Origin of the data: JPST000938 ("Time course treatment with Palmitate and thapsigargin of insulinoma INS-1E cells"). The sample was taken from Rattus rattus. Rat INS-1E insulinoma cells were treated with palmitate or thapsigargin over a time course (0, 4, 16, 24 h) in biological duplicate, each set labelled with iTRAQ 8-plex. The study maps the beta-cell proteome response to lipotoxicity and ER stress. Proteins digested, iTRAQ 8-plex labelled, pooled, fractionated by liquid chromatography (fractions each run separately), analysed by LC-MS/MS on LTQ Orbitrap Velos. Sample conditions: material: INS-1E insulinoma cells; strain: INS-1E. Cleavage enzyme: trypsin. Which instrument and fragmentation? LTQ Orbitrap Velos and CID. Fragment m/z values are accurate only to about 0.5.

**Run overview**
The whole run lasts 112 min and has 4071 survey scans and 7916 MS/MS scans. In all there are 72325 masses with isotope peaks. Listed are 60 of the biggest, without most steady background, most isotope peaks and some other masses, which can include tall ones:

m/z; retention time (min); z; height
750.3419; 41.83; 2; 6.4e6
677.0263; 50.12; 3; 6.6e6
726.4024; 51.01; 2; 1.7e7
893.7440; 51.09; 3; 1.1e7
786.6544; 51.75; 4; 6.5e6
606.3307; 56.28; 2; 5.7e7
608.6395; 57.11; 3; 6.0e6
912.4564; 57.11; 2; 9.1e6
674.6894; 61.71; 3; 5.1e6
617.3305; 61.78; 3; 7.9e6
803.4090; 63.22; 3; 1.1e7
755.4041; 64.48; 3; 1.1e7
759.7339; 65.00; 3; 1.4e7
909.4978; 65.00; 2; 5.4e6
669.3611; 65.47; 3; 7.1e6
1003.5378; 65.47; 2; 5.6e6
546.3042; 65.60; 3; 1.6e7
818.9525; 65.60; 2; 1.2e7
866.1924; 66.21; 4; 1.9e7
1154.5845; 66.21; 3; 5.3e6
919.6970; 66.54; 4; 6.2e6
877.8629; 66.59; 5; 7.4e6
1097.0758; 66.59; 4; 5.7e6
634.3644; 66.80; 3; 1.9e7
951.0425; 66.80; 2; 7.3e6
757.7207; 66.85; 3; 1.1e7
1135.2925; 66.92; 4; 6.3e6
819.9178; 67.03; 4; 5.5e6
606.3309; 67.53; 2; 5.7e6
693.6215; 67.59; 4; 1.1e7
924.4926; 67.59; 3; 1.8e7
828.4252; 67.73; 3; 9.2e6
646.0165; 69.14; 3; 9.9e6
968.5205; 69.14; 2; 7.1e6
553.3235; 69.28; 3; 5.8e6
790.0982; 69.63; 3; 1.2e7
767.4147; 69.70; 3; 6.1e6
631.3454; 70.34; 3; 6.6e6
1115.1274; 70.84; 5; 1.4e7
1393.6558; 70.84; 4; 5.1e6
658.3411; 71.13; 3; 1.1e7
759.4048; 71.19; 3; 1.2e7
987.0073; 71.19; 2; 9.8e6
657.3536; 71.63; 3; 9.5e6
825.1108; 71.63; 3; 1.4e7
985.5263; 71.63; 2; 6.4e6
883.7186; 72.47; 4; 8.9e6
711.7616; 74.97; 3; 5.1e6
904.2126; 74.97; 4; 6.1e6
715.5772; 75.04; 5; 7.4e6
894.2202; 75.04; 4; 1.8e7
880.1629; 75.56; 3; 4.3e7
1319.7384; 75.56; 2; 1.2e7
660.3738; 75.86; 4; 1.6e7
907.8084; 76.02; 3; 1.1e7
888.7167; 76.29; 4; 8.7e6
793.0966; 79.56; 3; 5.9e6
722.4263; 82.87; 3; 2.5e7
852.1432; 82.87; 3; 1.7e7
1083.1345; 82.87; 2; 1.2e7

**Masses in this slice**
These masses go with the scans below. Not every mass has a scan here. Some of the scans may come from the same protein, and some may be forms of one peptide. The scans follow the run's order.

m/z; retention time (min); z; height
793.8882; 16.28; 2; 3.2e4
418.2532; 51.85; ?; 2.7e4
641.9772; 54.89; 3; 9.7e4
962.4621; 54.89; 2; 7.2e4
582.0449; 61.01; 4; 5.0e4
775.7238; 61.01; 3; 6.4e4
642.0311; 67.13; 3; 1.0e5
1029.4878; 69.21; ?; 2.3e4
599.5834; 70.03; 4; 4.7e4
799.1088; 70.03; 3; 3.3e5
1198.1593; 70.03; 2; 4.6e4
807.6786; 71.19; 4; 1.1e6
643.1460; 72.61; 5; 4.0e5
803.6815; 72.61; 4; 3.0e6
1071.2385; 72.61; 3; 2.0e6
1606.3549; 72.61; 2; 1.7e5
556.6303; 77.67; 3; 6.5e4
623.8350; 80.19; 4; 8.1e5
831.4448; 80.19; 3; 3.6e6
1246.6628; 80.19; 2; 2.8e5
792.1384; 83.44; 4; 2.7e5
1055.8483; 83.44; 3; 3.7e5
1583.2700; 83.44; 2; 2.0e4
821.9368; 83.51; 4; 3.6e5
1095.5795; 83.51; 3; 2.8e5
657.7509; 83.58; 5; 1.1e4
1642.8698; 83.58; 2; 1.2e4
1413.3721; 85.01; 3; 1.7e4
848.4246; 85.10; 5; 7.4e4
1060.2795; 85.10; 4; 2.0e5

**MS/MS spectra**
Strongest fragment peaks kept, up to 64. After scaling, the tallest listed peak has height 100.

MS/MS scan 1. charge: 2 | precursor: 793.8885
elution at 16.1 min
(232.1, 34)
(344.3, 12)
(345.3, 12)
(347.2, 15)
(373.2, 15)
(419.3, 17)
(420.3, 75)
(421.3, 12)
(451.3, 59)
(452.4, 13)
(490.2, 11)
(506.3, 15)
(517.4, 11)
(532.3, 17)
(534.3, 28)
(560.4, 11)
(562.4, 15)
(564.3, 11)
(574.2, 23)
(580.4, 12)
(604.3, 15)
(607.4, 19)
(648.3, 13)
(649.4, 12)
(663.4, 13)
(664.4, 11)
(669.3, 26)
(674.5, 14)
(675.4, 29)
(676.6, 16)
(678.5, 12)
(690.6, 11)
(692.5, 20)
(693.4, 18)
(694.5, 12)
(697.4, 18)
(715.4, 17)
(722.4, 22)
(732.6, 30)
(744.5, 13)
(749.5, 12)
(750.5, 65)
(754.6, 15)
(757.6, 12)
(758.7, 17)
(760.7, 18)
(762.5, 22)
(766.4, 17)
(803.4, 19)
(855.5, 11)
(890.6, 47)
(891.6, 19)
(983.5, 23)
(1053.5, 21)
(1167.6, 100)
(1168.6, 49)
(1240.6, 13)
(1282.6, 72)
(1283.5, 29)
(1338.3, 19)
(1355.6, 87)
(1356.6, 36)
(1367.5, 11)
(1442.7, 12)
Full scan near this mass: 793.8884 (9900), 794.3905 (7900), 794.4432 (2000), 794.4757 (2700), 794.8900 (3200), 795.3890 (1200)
Peak identities: 232.1: y2 | 347.2: y3 | 420.3: b1 | 421.3: b1 iso1 | 506.3: a2 | 517.4: y5 | 534.3: b2 | 604.3: y6 | 669.3: a3 | 697.4: b3 | 732.6: y7 | 766.4: b4-H2O | 803.4: y8 | 855.5: b5 | 890.6: y9 | 891.6: y9 iso1 | 983.5: b6 | 1053.5: y10 | 1167.6: y11 | 1168.6: y11 iso1 | 1240.6: b9 | 1355.6: b10 | 1356.6: b10 iso1
Sequences that fit:
#1 (+304.21)-DNYSAQSAVDGR (99%)

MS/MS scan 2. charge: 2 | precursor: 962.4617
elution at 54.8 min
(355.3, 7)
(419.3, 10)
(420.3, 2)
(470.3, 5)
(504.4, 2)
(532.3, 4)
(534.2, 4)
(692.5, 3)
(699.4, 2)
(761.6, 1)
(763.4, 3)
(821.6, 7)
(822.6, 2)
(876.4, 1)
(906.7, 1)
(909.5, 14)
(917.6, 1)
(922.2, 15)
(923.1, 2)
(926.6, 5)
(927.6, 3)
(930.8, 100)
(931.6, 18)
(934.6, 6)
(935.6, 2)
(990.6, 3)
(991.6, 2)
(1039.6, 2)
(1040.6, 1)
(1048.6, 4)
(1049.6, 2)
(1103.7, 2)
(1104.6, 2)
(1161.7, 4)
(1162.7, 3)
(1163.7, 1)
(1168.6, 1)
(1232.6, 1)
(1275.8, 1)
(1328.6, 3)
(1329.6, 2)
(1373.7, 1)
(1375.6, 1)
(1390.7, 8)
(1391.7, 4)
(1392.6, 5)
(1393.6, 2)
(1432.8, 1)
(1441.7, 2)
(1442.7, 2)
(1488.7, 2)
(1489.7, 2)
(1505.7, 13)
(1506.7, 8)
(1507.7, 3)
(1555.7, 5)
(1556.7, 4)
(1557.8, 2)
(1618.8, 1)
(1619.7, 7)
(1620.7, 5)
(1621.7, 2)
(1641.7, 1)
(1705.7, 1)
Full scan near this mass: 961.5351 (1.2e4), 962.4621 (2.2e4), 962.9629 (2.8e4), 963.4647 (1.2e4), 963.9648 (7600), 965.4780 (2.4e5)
Peak identities: 419.3: b1 or y3 | 532.3: b2 | 534.2: y4 | 692.5: b3 | 763.4: y6 | 821.6: b4 | 822.6: b4 iso1 | 934.6: b5 | 935.6: b5 iso1 | 990.6: y8 | 991.6: y8 iso1 | 1048.6: b6 | 1049.6: b6 iso1 | 1103.7: y9 | 1104.6: y9 iso1 | 1161.7: b7 | 1162.7: b7 iso1 | 1275.8: b8 | 1390.7: b9 | 1391.7: b9 iso1 | 1392.6: y11 | 1393.6: y11 iso1 | 1505.7: y12 or b10
Sequences that fit:
#1 (+304.21)-NLC(+57.02)EININDDM(+15.99)PR (98%)

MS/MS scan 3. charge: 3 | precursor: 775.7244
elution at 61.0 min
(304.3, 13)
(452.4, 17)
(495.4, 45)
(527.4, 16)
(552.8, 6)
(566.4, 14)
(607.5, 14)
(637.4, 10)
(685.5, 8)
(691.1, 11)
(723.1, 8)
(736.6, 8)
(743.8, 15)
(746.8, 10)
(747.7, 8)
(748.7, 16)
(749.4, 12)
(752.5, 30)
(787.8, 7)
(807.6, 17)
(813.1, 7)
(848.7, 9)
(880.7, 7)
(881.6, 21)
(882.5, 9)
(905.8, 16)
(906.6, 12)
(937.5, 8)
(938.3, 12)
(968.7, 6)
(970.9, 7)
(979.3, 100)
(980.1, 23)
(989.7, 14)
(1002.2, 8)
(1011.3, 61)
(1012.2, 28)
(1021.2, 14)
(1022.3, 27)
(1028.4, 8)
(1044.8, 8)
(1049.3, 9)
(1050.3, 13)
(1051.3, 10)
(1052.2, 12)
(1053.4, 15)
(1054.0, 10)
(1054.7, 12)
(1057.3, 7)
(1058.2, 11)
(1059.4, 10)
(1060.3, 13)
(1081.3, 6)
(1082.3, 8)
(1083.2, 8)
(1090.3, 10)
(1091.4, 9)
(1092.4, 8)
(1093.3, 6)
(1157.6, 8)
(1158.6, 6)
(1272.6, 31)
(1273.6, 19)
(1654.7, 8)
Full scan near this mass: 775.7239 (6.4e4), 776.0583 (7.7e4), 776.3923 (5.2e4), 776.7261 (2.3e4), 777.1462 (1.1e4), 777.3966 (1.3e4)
Peak identities: 304.3: y2^2+ | 452.4: b1 | 527.4: y6^2+ | 566.4: b2 | 607.5: y2 | 637.4: b3 | 723.1: y9^2+ | 736.6: y3 | 752.5: b4 | 787.8: y10^2+ | 807.6: y4 | 880.7: y12^2+ | 881.6: b5 | 882.5: b5 iso1 | 906.6: y5 | 937.5: y13^2+ | 1028.4: b6 | 1157.6: b7 | 1158.6: b7 iso1 | 1272.6: b8 | 1273.6: b8 iso1
Sequences that fit:
#1 (+304.21)-FNADEFEDM(+15.99)VAEK(+304.21)R (99%)

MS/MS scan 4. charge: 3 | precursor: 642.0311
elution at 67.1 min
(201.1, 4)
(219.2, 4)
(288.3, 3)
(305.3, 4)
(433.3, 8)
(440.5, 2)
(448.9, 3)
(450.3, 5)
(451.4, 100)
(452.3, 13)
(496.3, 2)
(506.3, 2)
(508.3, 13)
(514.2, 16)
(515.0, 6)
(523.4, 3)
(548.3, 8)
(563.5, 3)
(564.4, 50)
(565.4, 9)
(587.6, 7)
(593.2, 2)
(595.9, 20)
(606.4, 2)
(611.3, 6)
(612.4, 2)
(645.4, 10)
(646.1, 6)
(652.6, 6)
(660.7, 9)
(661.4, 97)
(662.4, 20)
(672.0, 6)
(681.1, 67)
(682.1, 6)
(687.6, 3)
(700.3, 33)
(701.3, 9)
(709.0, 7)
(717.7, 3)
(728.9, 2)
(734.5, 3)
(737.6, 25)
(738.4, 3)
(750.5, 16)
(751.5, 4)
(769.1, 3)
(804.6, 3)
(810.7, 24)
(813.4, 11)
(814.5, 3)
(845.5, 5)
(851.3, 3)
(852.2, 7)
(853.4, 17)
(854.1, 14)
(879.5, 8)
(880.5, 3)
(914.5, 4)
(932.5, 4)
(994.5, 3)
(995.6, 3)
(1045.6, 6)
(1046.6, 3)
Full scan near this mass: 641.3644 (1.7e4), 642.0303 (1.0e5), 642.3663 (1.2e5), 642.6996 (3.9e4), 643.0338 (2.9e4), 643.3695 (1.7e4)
Peak identities: 451.4: y1 | 452.3: y1 iso1 | 523.4: b7^2+ | 548.3: b2 | 564.4: y2 | 565.4: y2 iso1 | 645.4: b9^2+ | 661.4: b3 | 662.4: b3 iso1 | 681.1: b10^2+ | 737.6: b11^2+ or y11-H2O^2+ | 750.5: y4 | 751.5: y4 iso1 | 845.5: b5 | 879.5: y5 | 880.5: y5 iso1 | 914.5: b6-H2O | 932.5: b6 | 1045.6: b7 | 1046.6: b7 iso1
Sequences that fit:
#1 (+304.21)-QDIPSSLEDALK(+304.21) (99%)

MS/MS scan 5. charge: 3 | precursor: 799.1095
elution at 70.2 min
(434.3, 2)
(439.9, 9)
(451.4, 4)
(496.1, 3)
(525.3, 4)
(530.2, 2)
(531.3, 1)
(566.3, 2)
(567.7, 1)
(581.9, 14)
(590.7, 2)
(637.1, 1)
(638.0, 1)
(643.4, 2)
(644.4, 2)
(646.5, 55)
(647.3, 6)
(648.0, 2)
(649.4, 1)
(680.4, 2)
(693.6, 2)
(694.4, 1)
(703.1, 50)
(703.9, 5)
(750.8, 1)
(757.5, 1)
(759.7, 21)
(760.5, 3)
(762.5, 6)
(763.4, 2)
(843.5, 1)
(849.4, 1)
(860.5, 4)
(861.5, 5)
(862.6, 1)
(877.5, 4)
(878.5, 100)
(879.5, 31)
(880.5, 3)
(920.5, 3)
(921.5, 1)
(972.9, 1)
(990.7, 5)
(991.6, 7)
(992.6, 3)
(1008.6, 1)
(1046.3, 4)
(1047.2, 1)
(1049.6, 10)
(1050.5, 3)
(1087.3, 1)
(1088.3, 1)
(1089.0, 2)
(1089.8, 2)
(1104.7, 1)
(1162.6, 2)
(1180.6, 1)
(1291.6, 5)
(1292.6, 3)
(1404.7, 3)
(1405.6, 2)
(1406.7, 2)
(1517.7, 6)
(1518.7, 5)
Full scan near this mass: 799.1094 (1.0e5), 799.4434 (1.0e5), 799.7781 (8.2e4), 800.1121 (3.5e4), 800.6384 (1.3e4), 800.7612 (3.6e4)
Peak identities: 439.9: y5^2+ | 451.4: y1 | 525.3: b7^2+ | 581.9: b8^2+ | 646.5: b9^2+ | 680.4: y3 | 703.1: b10^2+ | 759.7: b11^2+ | 762.5: b4 | 860.5: y5-H2O | 861.5: y5-NH3 | 862.6: y5-NH3 iso1 | 878.5: y5 | 879.5: y5 iso1 | 920.5: b6 | 921.5: b6 iso1 | 991.6: y6 | 992.6: y6 iso1 | 1049.6: b7 | 1050.5: b7 iso1 | 1291.6: b9 | 1292.6: b9 iso1 | 1404.7: b10 | 1405.6: b10 iso1 | 1517.7: b11 | 1518.7: b11 iso1
Sequences that fit:
#1 (+304.21)-ESQISAEIELLPTNDK(+304.21) (99%)

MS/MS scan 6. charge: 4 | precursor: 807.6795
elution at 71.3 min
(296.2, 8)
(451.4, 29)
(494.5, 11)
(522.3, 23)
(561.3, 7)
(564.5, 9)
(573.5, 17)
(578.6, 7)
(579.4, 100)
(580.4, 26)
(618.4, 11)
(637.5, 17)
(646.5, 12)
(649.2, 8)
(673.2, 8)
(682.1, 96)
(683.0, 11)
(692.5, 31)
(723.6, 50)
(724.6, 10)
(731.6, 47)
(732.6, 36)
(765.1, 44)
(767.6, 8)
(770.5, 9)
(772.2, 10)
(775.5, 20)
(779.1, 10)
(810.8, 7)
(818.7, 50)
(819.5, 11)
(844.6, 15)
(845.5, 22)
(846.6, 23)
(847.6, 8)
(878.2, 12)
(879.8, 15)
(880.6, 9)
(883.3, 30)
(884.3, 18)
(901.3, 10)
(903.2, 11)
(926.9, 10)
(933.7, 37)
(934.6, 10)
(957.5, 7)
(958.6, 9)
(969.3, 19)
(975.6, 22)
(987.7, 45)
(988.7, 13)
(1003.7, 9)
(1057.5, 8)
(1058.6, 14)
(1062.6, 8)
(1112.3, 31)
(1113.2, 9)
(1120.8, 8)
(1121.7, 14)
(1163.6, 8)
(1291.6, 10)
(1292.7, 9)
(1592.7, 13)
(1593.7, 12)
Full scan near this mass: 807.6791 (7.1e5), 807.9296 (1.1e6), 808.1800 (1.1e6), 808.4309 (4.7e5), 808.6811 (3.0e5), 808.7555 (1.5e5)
Peak identities: 451.4: y1 | 494.5: y7^2+ | 522.3: y2 | 561.3: y3-H2O | 579.4: y3 | 580.4: y3 iso1 | 618.4: b3 | 646.5: b9^2+ | 682.1: b10^2+ | 692.5: y4 | 731.6: b4 | 818.7: y12^2+ | 844.6: b13-H2O^2+ | 846.6: b5 | 847.6: b5 iso1 | 883.3: y13^2+ | 933.7: y14^2+ | 957.5: b6-H2O | 969.3: y15^2+ | 975.6: b6 | 987.7: y7 | 988.7: y7 iso1 | 1062.6: b7 | 1112.3: b17-H2O^2+ | 1163.6: b8 | 1291.6: b9 | 1292.7: b9 iso1 | 1592.7: b12 | 1593.7: b12 iso1
Sequences that fit:
#1 (+304.21)-SILIDESTQATEP(+15.99)EC(+57.02)M(+15.99)VPVVLGAK(+304.21) (40%)
#2 (+304.21)-SILIDESTQATEPEC(+57.02)M(+15.99)VP(+15.99)VVLGAK(+304.21) (25%)
#3 something unlisted (35%)
The doubt is over which residue is modified.

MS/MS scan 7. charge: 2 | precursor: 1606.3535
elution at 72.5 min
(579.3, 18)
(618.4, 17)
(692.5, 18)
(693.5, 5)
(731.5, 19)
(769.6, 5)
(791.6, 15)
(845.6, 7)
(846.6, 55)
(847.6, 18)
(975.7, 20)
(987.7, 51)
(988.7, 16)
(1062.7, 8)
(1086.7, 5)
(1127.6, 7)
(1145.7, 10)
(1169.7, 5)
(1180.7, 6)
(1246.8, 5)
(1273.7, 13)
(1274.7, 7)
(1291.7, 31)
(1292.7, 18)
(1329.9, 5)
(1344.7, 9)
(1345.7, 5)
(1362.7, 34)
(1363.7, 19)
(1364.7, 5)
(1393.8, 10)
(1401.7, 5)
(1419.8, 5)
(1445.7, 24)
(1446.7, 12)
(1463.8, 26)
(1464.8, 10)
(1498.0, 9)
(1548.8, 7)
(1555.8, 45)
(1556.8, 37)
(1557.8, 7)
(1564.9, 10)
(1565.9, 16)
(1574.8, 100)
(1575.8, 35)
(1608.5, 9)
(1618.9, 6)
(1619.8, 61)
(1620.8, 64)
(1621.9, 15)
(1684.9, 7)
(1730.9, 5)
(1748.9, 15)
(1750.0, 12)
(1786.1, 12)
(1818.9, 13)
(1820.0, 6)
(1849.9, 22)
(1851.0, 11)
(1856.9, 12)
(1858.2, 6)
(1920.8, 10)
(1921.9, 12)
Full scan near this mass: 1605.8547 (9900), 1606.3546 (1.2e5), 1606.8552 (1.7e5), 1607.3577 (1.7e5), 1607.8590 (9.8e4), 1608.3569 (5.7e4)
Peak identities: 579.3: y3 | 618.4: b3 | 692.5: y4 | 693.5: y4 iso1 | 731.5: b4 | 791.6: y5 | 846.6: b5 | 847.6: b5 iso1 | 975.7: b6 | 987.7: y7 | 988.7: y7 iso1 | 1062.7: b7 | 1086.7: y8 | 1145.7: b8-H2O | 1273.7: b9-H2O | 1291.7: b9 | 1292.7: b9 iso1 | 1344.7: b10-H2O | 1362.7: b10 | 1363.7: b10 iso1 | 1393.8: y10 | 1401.7: y23-H2O^2+ | 1445.7: b11-H2O | 1463.8: b11 | 1464.8: b11 iso1 | 1564.9: a12 | 1574.8: b12-H2O | 1575.8: b12-H2O iso1 | 1619.8: y12 | 1620.8: y12 iso1 | 1730.9: y13-H2O | 1748.9: y13 | 1750.0: y13 iso1 | 1818.9: b14 | 1820.0: b14 iso1 | 1849.9: y14 | 1851.0: y14 iso1
Sequences that fit:
#1 (+304.21)-SILIDESTQATEPEC(+57.02)M(+15.99)VPVVLGAK(+304.21) (99%)

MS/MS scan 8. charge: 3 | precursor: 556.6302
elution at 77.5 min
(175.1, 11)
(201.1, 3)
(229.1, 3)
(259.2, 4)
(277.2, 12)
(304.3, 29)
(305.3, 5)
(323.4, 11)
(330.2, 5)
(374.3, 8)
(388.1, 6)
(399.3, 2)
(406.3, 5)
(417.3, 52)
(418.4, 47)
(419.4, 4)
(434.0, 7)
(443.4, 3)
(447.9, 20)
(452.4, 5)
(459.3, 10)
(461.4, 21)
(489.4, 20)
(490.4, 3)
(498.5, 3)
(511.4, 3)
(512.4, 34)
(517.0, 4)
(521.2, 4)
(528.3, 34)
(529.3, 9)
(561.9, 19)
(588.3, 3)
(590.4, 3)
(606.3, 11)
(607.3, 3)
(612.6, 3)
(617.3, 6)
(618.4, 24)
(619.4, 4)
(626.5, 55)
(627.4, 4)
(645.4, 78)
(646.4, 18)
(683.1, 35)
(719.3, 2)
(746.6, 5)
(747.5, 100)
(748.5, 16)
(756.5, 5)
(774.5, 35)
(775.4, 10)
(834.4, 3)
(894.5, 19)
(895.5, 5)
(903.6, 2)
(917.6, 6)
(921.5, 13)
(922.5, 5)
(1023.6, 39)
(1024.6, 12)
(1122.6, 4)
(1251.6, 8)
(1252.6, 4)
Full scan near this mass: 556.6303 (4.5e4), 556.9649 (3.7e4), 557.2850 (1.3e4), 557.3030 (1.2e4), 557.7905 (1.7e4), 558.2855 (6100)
Peak identities: 175.1: y1 | 304.3: y2 | 323.4: y5^2+ | 374.3: b4^2+ | 399.3: y3-H2O | 417.3: y3 | 447.9: b5^2+ | 452.4: y7-H2O^2+ | 461.4: a2 or y7^2+ | 489.4: b2 | 490.4: b2 iso1 | 512.4: b6^2+ | 561.9: b7^2+ | 618.4: b3 | 619.4: b3 iso1 | 626.5: b8^2+ | 645.4: y5 | 646.4: y5 iso1 | 683.1: b9^2+ | 747.5: b4 or b10^2+ | 756.5: y6-H2O | 774.5: y6 | 775.4: y6 iso1 | 894.5: b5 | 895.5: b5 iso1 | 921.5: y7 | 922.5: y7 iso1 | 1023.6: b6 | 1024.6: b6 iso1 | 1122.6: b7 | 1251.6: b8 | 1252.6: b8 iso1
Sequences that fit:
#1 (+304.21)-IAEEFEVELER (99%)

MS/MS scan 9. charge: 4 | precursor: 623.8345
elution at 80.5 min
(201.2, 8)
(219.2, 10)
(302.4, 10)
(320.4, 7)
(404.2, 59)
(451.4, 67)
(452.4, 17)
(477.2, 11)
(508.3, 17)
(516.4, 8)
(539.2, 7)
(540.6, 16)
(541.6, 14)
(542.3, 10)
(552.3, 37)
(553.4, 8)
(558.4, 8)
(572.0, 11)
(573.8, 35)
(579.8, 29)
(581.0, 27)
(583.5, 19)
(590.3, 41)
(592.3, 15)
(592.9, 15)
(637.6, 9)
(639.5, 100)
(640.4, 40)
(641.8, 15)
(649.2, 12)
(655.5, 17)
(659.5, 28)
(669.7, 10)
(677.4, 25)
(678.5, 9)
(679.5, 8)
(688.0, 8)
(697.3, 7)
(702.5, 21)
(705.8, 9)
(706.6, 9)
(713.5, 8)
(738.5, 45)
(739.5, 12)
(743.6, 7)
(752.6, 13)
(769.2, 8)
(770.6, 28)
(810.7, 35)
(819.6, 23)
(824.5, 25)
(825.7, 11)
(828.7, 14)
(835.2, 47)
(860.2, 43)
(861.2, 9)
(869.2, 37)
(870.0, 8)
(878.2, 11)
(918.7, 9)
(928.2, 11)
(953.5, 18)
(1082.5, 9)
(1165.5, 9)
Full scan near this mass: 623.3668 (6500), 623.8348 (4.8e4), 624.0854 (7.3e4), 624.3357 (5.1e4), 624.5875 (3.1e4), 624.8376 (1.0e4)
Peak identities: 320.4: y3^2+ | 404.2: b1 | 451.4: y1 | 452.4: y1 iso1 | 552.3: y2 | 553.4: y2 iso1 | 583.5: b8-H2O^2+ | 590.3: b3 | 592.3: b8^2+ | 639.5: y3 | 640.4: y3 iso1 | 649.2: b9^2+ | 655.5: y9^2+ | 659.5: b4-H2O | 677.4: b4 | 678.5: b4 iso1 | 705.8: y10^2+ | 713.5: b10^2+ | 738.5: y4 | 739.5: y4 iso1 | 769.2: b11-H2O^2+ | 770.6: y11^2+ | 819.6: b12-H2O^2+ or y5-H2O | 824.5: b5 | 825.7: b5 iso1 | 828.7: b12^2+ | 835.2: y12^2+ | 869.2: b13-H2O^2+ | 878.2: b13^2+ | 953.5: b6 | 1082.5: b7 | 1165.5: b8-H2O
Sequences that fit:
#1 (+304.21)-VGESFEETLEETVVSTK(+304.21) (99%)

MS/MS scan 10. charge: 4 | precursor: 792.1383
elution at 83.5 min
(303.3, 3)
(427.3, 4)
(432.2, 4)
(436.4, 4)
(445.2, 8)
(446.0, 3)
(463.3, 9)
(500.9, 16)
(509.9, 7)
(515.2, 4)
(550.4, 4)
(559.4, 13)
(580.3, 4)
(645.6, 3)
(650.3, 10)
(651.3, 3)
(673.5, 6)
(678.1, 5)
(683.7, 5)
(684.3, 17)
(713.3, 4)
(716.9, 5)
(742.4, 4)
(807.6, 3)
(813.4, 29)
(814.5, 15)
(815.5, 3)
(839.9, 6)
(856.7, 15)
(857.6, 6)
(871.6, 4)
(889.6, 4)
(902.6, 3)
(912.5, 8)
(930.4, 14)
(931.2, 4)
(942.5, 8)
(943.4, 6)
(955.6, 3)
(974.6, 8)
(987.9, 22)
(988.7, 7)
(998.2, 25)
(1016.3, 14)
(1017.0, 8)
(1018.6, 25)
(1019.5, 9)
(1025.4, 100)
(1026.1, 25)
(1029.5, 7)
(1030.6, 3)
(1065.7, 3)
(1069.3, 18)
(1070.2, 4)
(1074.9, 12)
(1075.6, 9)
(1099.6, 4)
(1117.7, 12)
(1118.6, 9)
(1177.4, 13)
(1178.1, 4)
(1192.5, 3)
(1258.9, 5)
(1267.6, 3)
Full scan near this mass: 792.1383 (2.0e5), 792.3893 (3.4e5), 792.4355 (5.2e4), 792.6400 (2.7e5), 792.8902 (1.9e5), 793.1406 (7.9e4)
Peak identities: 303.3: y3 | 432.2: y4 | 445.2: b2-H2O or b6^2+ | 463.3: b2 | 515.2: y8^2+ | 559.4: b8^2+ | 650.3: y5 | 651.3: y5 iso1 | 673.5: b4 | 813.4: y6 | 814.5: y6 iso1 | 856.7: b13^2+ | 871.6: b6-H2O | 889.6: b6 | 930.4: b14^2+ | 942.5: y7 | 943.4: y7 iso1 | 987.9: b15^2+ | 1018.6: b7 | 1019.5: b7 iso1 | 1025.4: y16^2+ | 1029.5: y8 | 1030.6: y8 iso1 | 1069.3: b16^2+ | 1074.9: y17^2+ | 1099.6: b8-H2O | 1117.7: b8 | 1118.6: b8 iso1 | 1177.4: b18^2+ | 1192.5: y9 | 1258.9: b19^2+
Sequences that fit:
#1 (+304.21)-GTPLDTEVPLERVFDYSEYW(+31.99)EGAR (90%)

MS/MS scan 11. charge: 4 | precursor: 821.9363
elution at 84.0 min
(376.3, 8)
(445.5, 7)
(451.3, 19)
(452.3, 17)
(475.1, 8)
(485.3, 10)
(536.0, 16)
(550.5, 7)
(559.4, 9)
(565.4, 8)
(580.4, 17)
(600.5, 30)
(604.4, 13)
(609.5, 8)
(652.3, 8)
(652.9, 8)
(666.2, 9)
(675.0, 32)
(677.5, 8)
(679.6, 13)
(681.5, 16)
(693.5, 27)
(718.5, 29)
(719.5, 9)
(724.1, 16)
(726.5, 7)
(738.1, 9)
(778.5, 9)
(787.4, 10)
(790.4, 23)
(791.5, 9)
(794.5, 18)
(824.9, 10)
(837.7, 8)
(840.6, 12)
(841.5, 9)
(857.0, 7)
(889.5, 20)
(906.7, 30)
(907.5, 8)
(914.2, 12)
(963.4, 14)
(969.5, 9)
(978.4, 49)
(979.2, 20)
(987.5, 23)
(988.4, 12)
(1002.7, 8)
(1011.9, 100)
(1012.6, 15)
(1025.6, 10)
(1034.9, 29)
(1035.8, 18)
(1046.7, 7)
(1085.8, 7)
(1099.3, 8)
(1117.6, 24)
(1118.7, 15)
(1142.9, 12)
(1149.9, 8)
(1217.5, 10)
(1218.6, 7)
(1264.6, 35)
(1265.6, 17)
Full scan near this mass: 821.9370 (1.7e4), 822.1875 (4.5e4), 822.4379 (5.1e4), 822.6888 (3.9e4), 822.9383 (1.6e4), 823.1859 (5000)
Peak identities: 376.3: b1 | 451.3: y1 | 580.4: y2 | 604.4: b3 | 693.5: y3 | 718.5: b4 | 719.5: b4 iso1 | 778.5: b12-H2O^2+ | 787.4: b12^2+ or a5 | 840.6: y4 | 914.2: y14^2+ | 978.4: y15^2+ | 1025.6: y6 | 1099.3: y17^2+ | 1149.9: y18^2+
Sequences that fit:
#1 (+304.21)-AVENPTATEIQDVC(+57.02)SAVGLNAFLEK(+304.21) (99%)

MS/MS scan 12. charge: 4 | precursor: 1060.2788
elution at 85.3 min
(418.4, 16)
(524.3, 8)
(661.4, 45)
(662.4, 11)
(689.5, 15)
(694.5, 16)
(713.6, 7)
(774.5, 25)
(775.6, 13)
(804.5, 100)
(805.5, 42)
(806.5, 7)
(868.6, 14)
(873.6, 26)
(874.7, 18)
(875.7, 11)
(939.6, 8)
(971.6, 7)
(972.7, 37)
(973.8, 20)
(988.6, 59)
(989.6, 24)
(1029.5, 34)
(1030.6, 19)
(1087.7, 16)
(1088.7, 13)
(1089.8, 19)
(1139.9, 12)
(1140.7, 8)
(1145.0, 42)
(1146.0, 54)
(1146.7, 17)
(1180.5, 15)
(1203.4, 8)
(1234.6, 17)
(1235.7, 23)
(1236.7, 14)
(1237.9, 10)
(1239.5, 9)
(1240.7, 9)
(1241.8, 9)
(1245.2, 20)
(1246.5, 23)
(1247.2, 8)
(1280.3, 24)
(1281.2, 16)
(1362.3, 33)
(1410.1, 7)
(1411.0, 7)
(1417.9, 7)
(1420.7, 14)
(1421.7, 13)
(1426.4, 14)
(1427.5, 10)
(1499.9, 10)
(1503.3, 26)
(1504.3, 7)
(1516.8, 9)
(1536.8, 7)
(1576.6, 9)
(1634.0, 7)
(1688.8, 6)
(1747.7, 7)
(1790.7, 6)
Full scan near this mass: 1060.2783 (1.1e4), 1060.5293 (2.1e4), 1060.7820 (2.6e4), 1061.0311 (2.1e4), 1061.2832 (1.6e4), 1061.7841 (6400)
Peak identities: 418.4: b1 | 524.3: y4 | 661.4: y5 | 662.4: y5 iso1 | 689.5: b4 | 694.5: b11^2+ | 774.5: y6 | 775.6: y6 iso1 | 804.5: b5 | 805.5: b5 iso1 | 873.6: y7 | 874.7: y7 iso1 | 971.6: y8-NH3 | 972.7: b7 | 973.8: b7 iso1 | 988.6: y8 | 989.6: y8 iso1 | 1029.5: b8 | 1030.6: b8 iso1 | 1087.7: y9 | 1088.7: y9 iso1 | 1089.8: y29^3+ | 1145.0: y20^2+ | 1146.0: b19^2+ or y31^3+ | 1180.5: y21^2+ | 1235.7: y22-H2O^2+ | 1240.7: b10 | 1246.5: b21^2+ | 1280.3: y23^2+ | 1410.1: b24^2+ | 1420.7: y12 | 1421.7: y12 iso1 | 1426.4: y25^2+ | 1499.9: y26^2+ | 1516.8: b12 | 1576.6: b27^2+ | 1634.0: y29^2+
Sequences that fit:
#1 (+304.21)-ITGLDPAGPNFEYAEAPSRLSPDDADFVDVLHTFTR (99%)

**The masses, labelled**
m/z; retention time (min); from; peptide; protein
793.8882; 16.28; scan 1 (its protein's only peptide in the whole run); (+304.21)-DNYSAQSAVDGR; Rhog (rests on one peptide)
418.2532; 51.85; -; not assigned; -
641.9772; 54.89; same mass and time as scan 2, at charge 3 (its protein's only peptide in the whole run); (+304.21)-NLC(+57.02)EININDDM(+15.99)PR; Wdr91 (rests on one peptide)
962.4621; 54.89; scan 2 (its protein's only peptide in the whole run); (+304.21)-NLC(+57.02)EININDDM(+15.99)PR; Wdr91 (rests on one peptide)
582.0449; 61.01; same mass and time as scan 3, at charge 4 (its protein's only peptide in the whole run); (+304.21)-FNADEFEDM(+15.99)VAEK(+304.21)R; Rpl10 (rests on one peptide)
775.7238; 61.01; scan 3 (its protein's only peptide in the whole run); (+304.21)-FNADEFEDM(+15.99)VAEK(+304.21)R; Rpl10 (rests on one peptide)
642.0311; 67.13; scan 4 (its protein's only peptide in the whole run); (+304.21)-QDIPSSLEDALK(+304.21); Kntc1 (rests on one peptide)
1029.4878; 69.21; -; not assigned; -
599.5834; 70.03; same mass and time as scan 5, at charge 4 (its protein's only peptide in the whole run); (+304.21)-ESQISAEIELLPTNDK(+304.21); Ap2m1 (rests on one peptide)
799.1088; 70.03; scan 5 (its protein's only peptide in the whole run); (+304.21)-ESQISAEIELLPTNDK(+304.21); Ap2m1 (rests on one peptide)
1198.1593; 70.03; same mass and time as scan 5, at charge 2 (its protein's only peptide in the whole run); (+304.21)-ESQISAEIELLPTNDK(+304.21); Ap2m1 (rests on one peptide)
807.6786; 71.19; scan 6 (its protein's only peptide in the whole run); (+304.21)-SILIDESTQATEP(+15.99)EC(+57.02)M(+15.99)VPVVLGAK(+304.21) (only a guess); Upf1, if the peptide is right (rests on one peptide)
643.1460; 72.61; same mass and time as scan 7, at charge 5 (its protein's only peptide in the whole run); (+304.21)-SILIDESTQATEPEC(+57.02)M(+15.99)VPVVLGAK(+304.21); Upf1 (rests on one peptide)
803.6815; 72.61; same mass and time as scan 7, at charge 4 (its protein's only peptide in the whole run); (+304.21)-SILIDESTQATEPEC(+57.02)M(+15.99)VPVVLGAK(+304.21); Upf1 (rests on one peptide)
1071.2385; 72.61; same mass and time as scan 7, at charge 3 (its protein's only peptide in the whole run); (+304.21)-SILIDESTQATEPEC(+57.02)M(+15.99)VPVVLGAK(+304.21); Upf1 (rests on one peptide)
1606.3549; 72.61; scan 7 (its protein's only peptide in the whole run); (+304.21)-SILIDESTQATEPEC(+57.02)M(+15.99)VPVVLGAK(+304.21); Upf1 (rests on one peptide)
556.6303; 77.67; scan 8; (+304.21)-IAEEFEVELER; Pc
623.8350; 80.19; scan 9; (+304.21)-VGESFEETLEETVVSTK(+304.21); Ina
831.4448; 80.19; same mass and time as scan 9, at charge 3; (+304.21)-VGESFEETLEETVVSTK(+304.21); Ina
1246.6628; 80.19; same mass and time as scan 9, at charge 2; (+304.21)-VGESFEETLEETVVSTK(+304.21); Ina
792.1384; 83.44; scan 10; (+304.21)-GTPLDTEVPLERVFDYSEYW(+31.99)EGAR; Pc
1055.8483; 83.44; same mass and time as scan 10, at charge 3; (+304.21)-GTPLDTEVPLERVFDYSEYW(+31.99)EGAR; Pc
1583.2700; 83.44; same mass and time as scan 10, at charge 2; (+304.21)-GTPLDTEVPLERVFDYSEYW(+31.99)EGAR; Pc
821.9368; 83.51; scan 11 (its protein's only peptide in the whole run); (+304.21)-AVENPTATEIQDVC(+57.02)SAVGLNAFLEK(+304.21); Srp19 (rests on one peptide)
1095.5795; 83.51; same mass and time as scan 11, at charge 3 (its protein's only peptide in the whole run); (+304.21)-AVENPTATEIQDVC(+57.02)SAVGLNAFLEK(+304.21); Srp19 (rests on one peptide)
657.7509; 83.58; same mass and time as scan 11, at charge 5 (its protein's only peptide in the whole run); (+304.21)-AVENPTATEIQDVC(+57.02)SAVGLNAFLEK(+304.21); Srp19 (rests on one peptide)
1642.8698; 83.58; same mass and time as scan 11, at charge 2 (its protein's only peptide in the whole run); (+304.21)-AVENPTATEIQDVC(+57.02)SAVGLNAFLEK(+304.21); Srp19 (rests on one peptide)
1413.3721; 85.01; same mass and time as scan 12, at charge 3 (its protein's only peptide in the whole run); (+304.21)-ITGLDPAGPNFEYAEAPSRLSPDDADFVDVLHTFTR; Lpl (rests on one peptide)
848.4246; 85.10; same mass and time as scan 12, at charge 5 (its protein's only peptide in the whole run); (+304.21)-ITGLDPAGPNFEYAEAPSRLSPDDADFVDVLHTFTR; Lpl (rests on one peptide)
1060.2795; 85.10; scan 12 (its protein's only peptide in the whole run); (+304.21)-ITGLDPAGPNFEYAEAPSRLSPDDADFVDVLHTFTR; Lpl (rests on one peptide)

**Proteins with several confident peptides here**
- Scans 8 and 10: 2 peptides of Pyruvate carboxylase, mitochondrial (Pc, P52873, Rattus norvegicus). These scans cover residues 819-842 and 1044-1054 of its 1178 residues.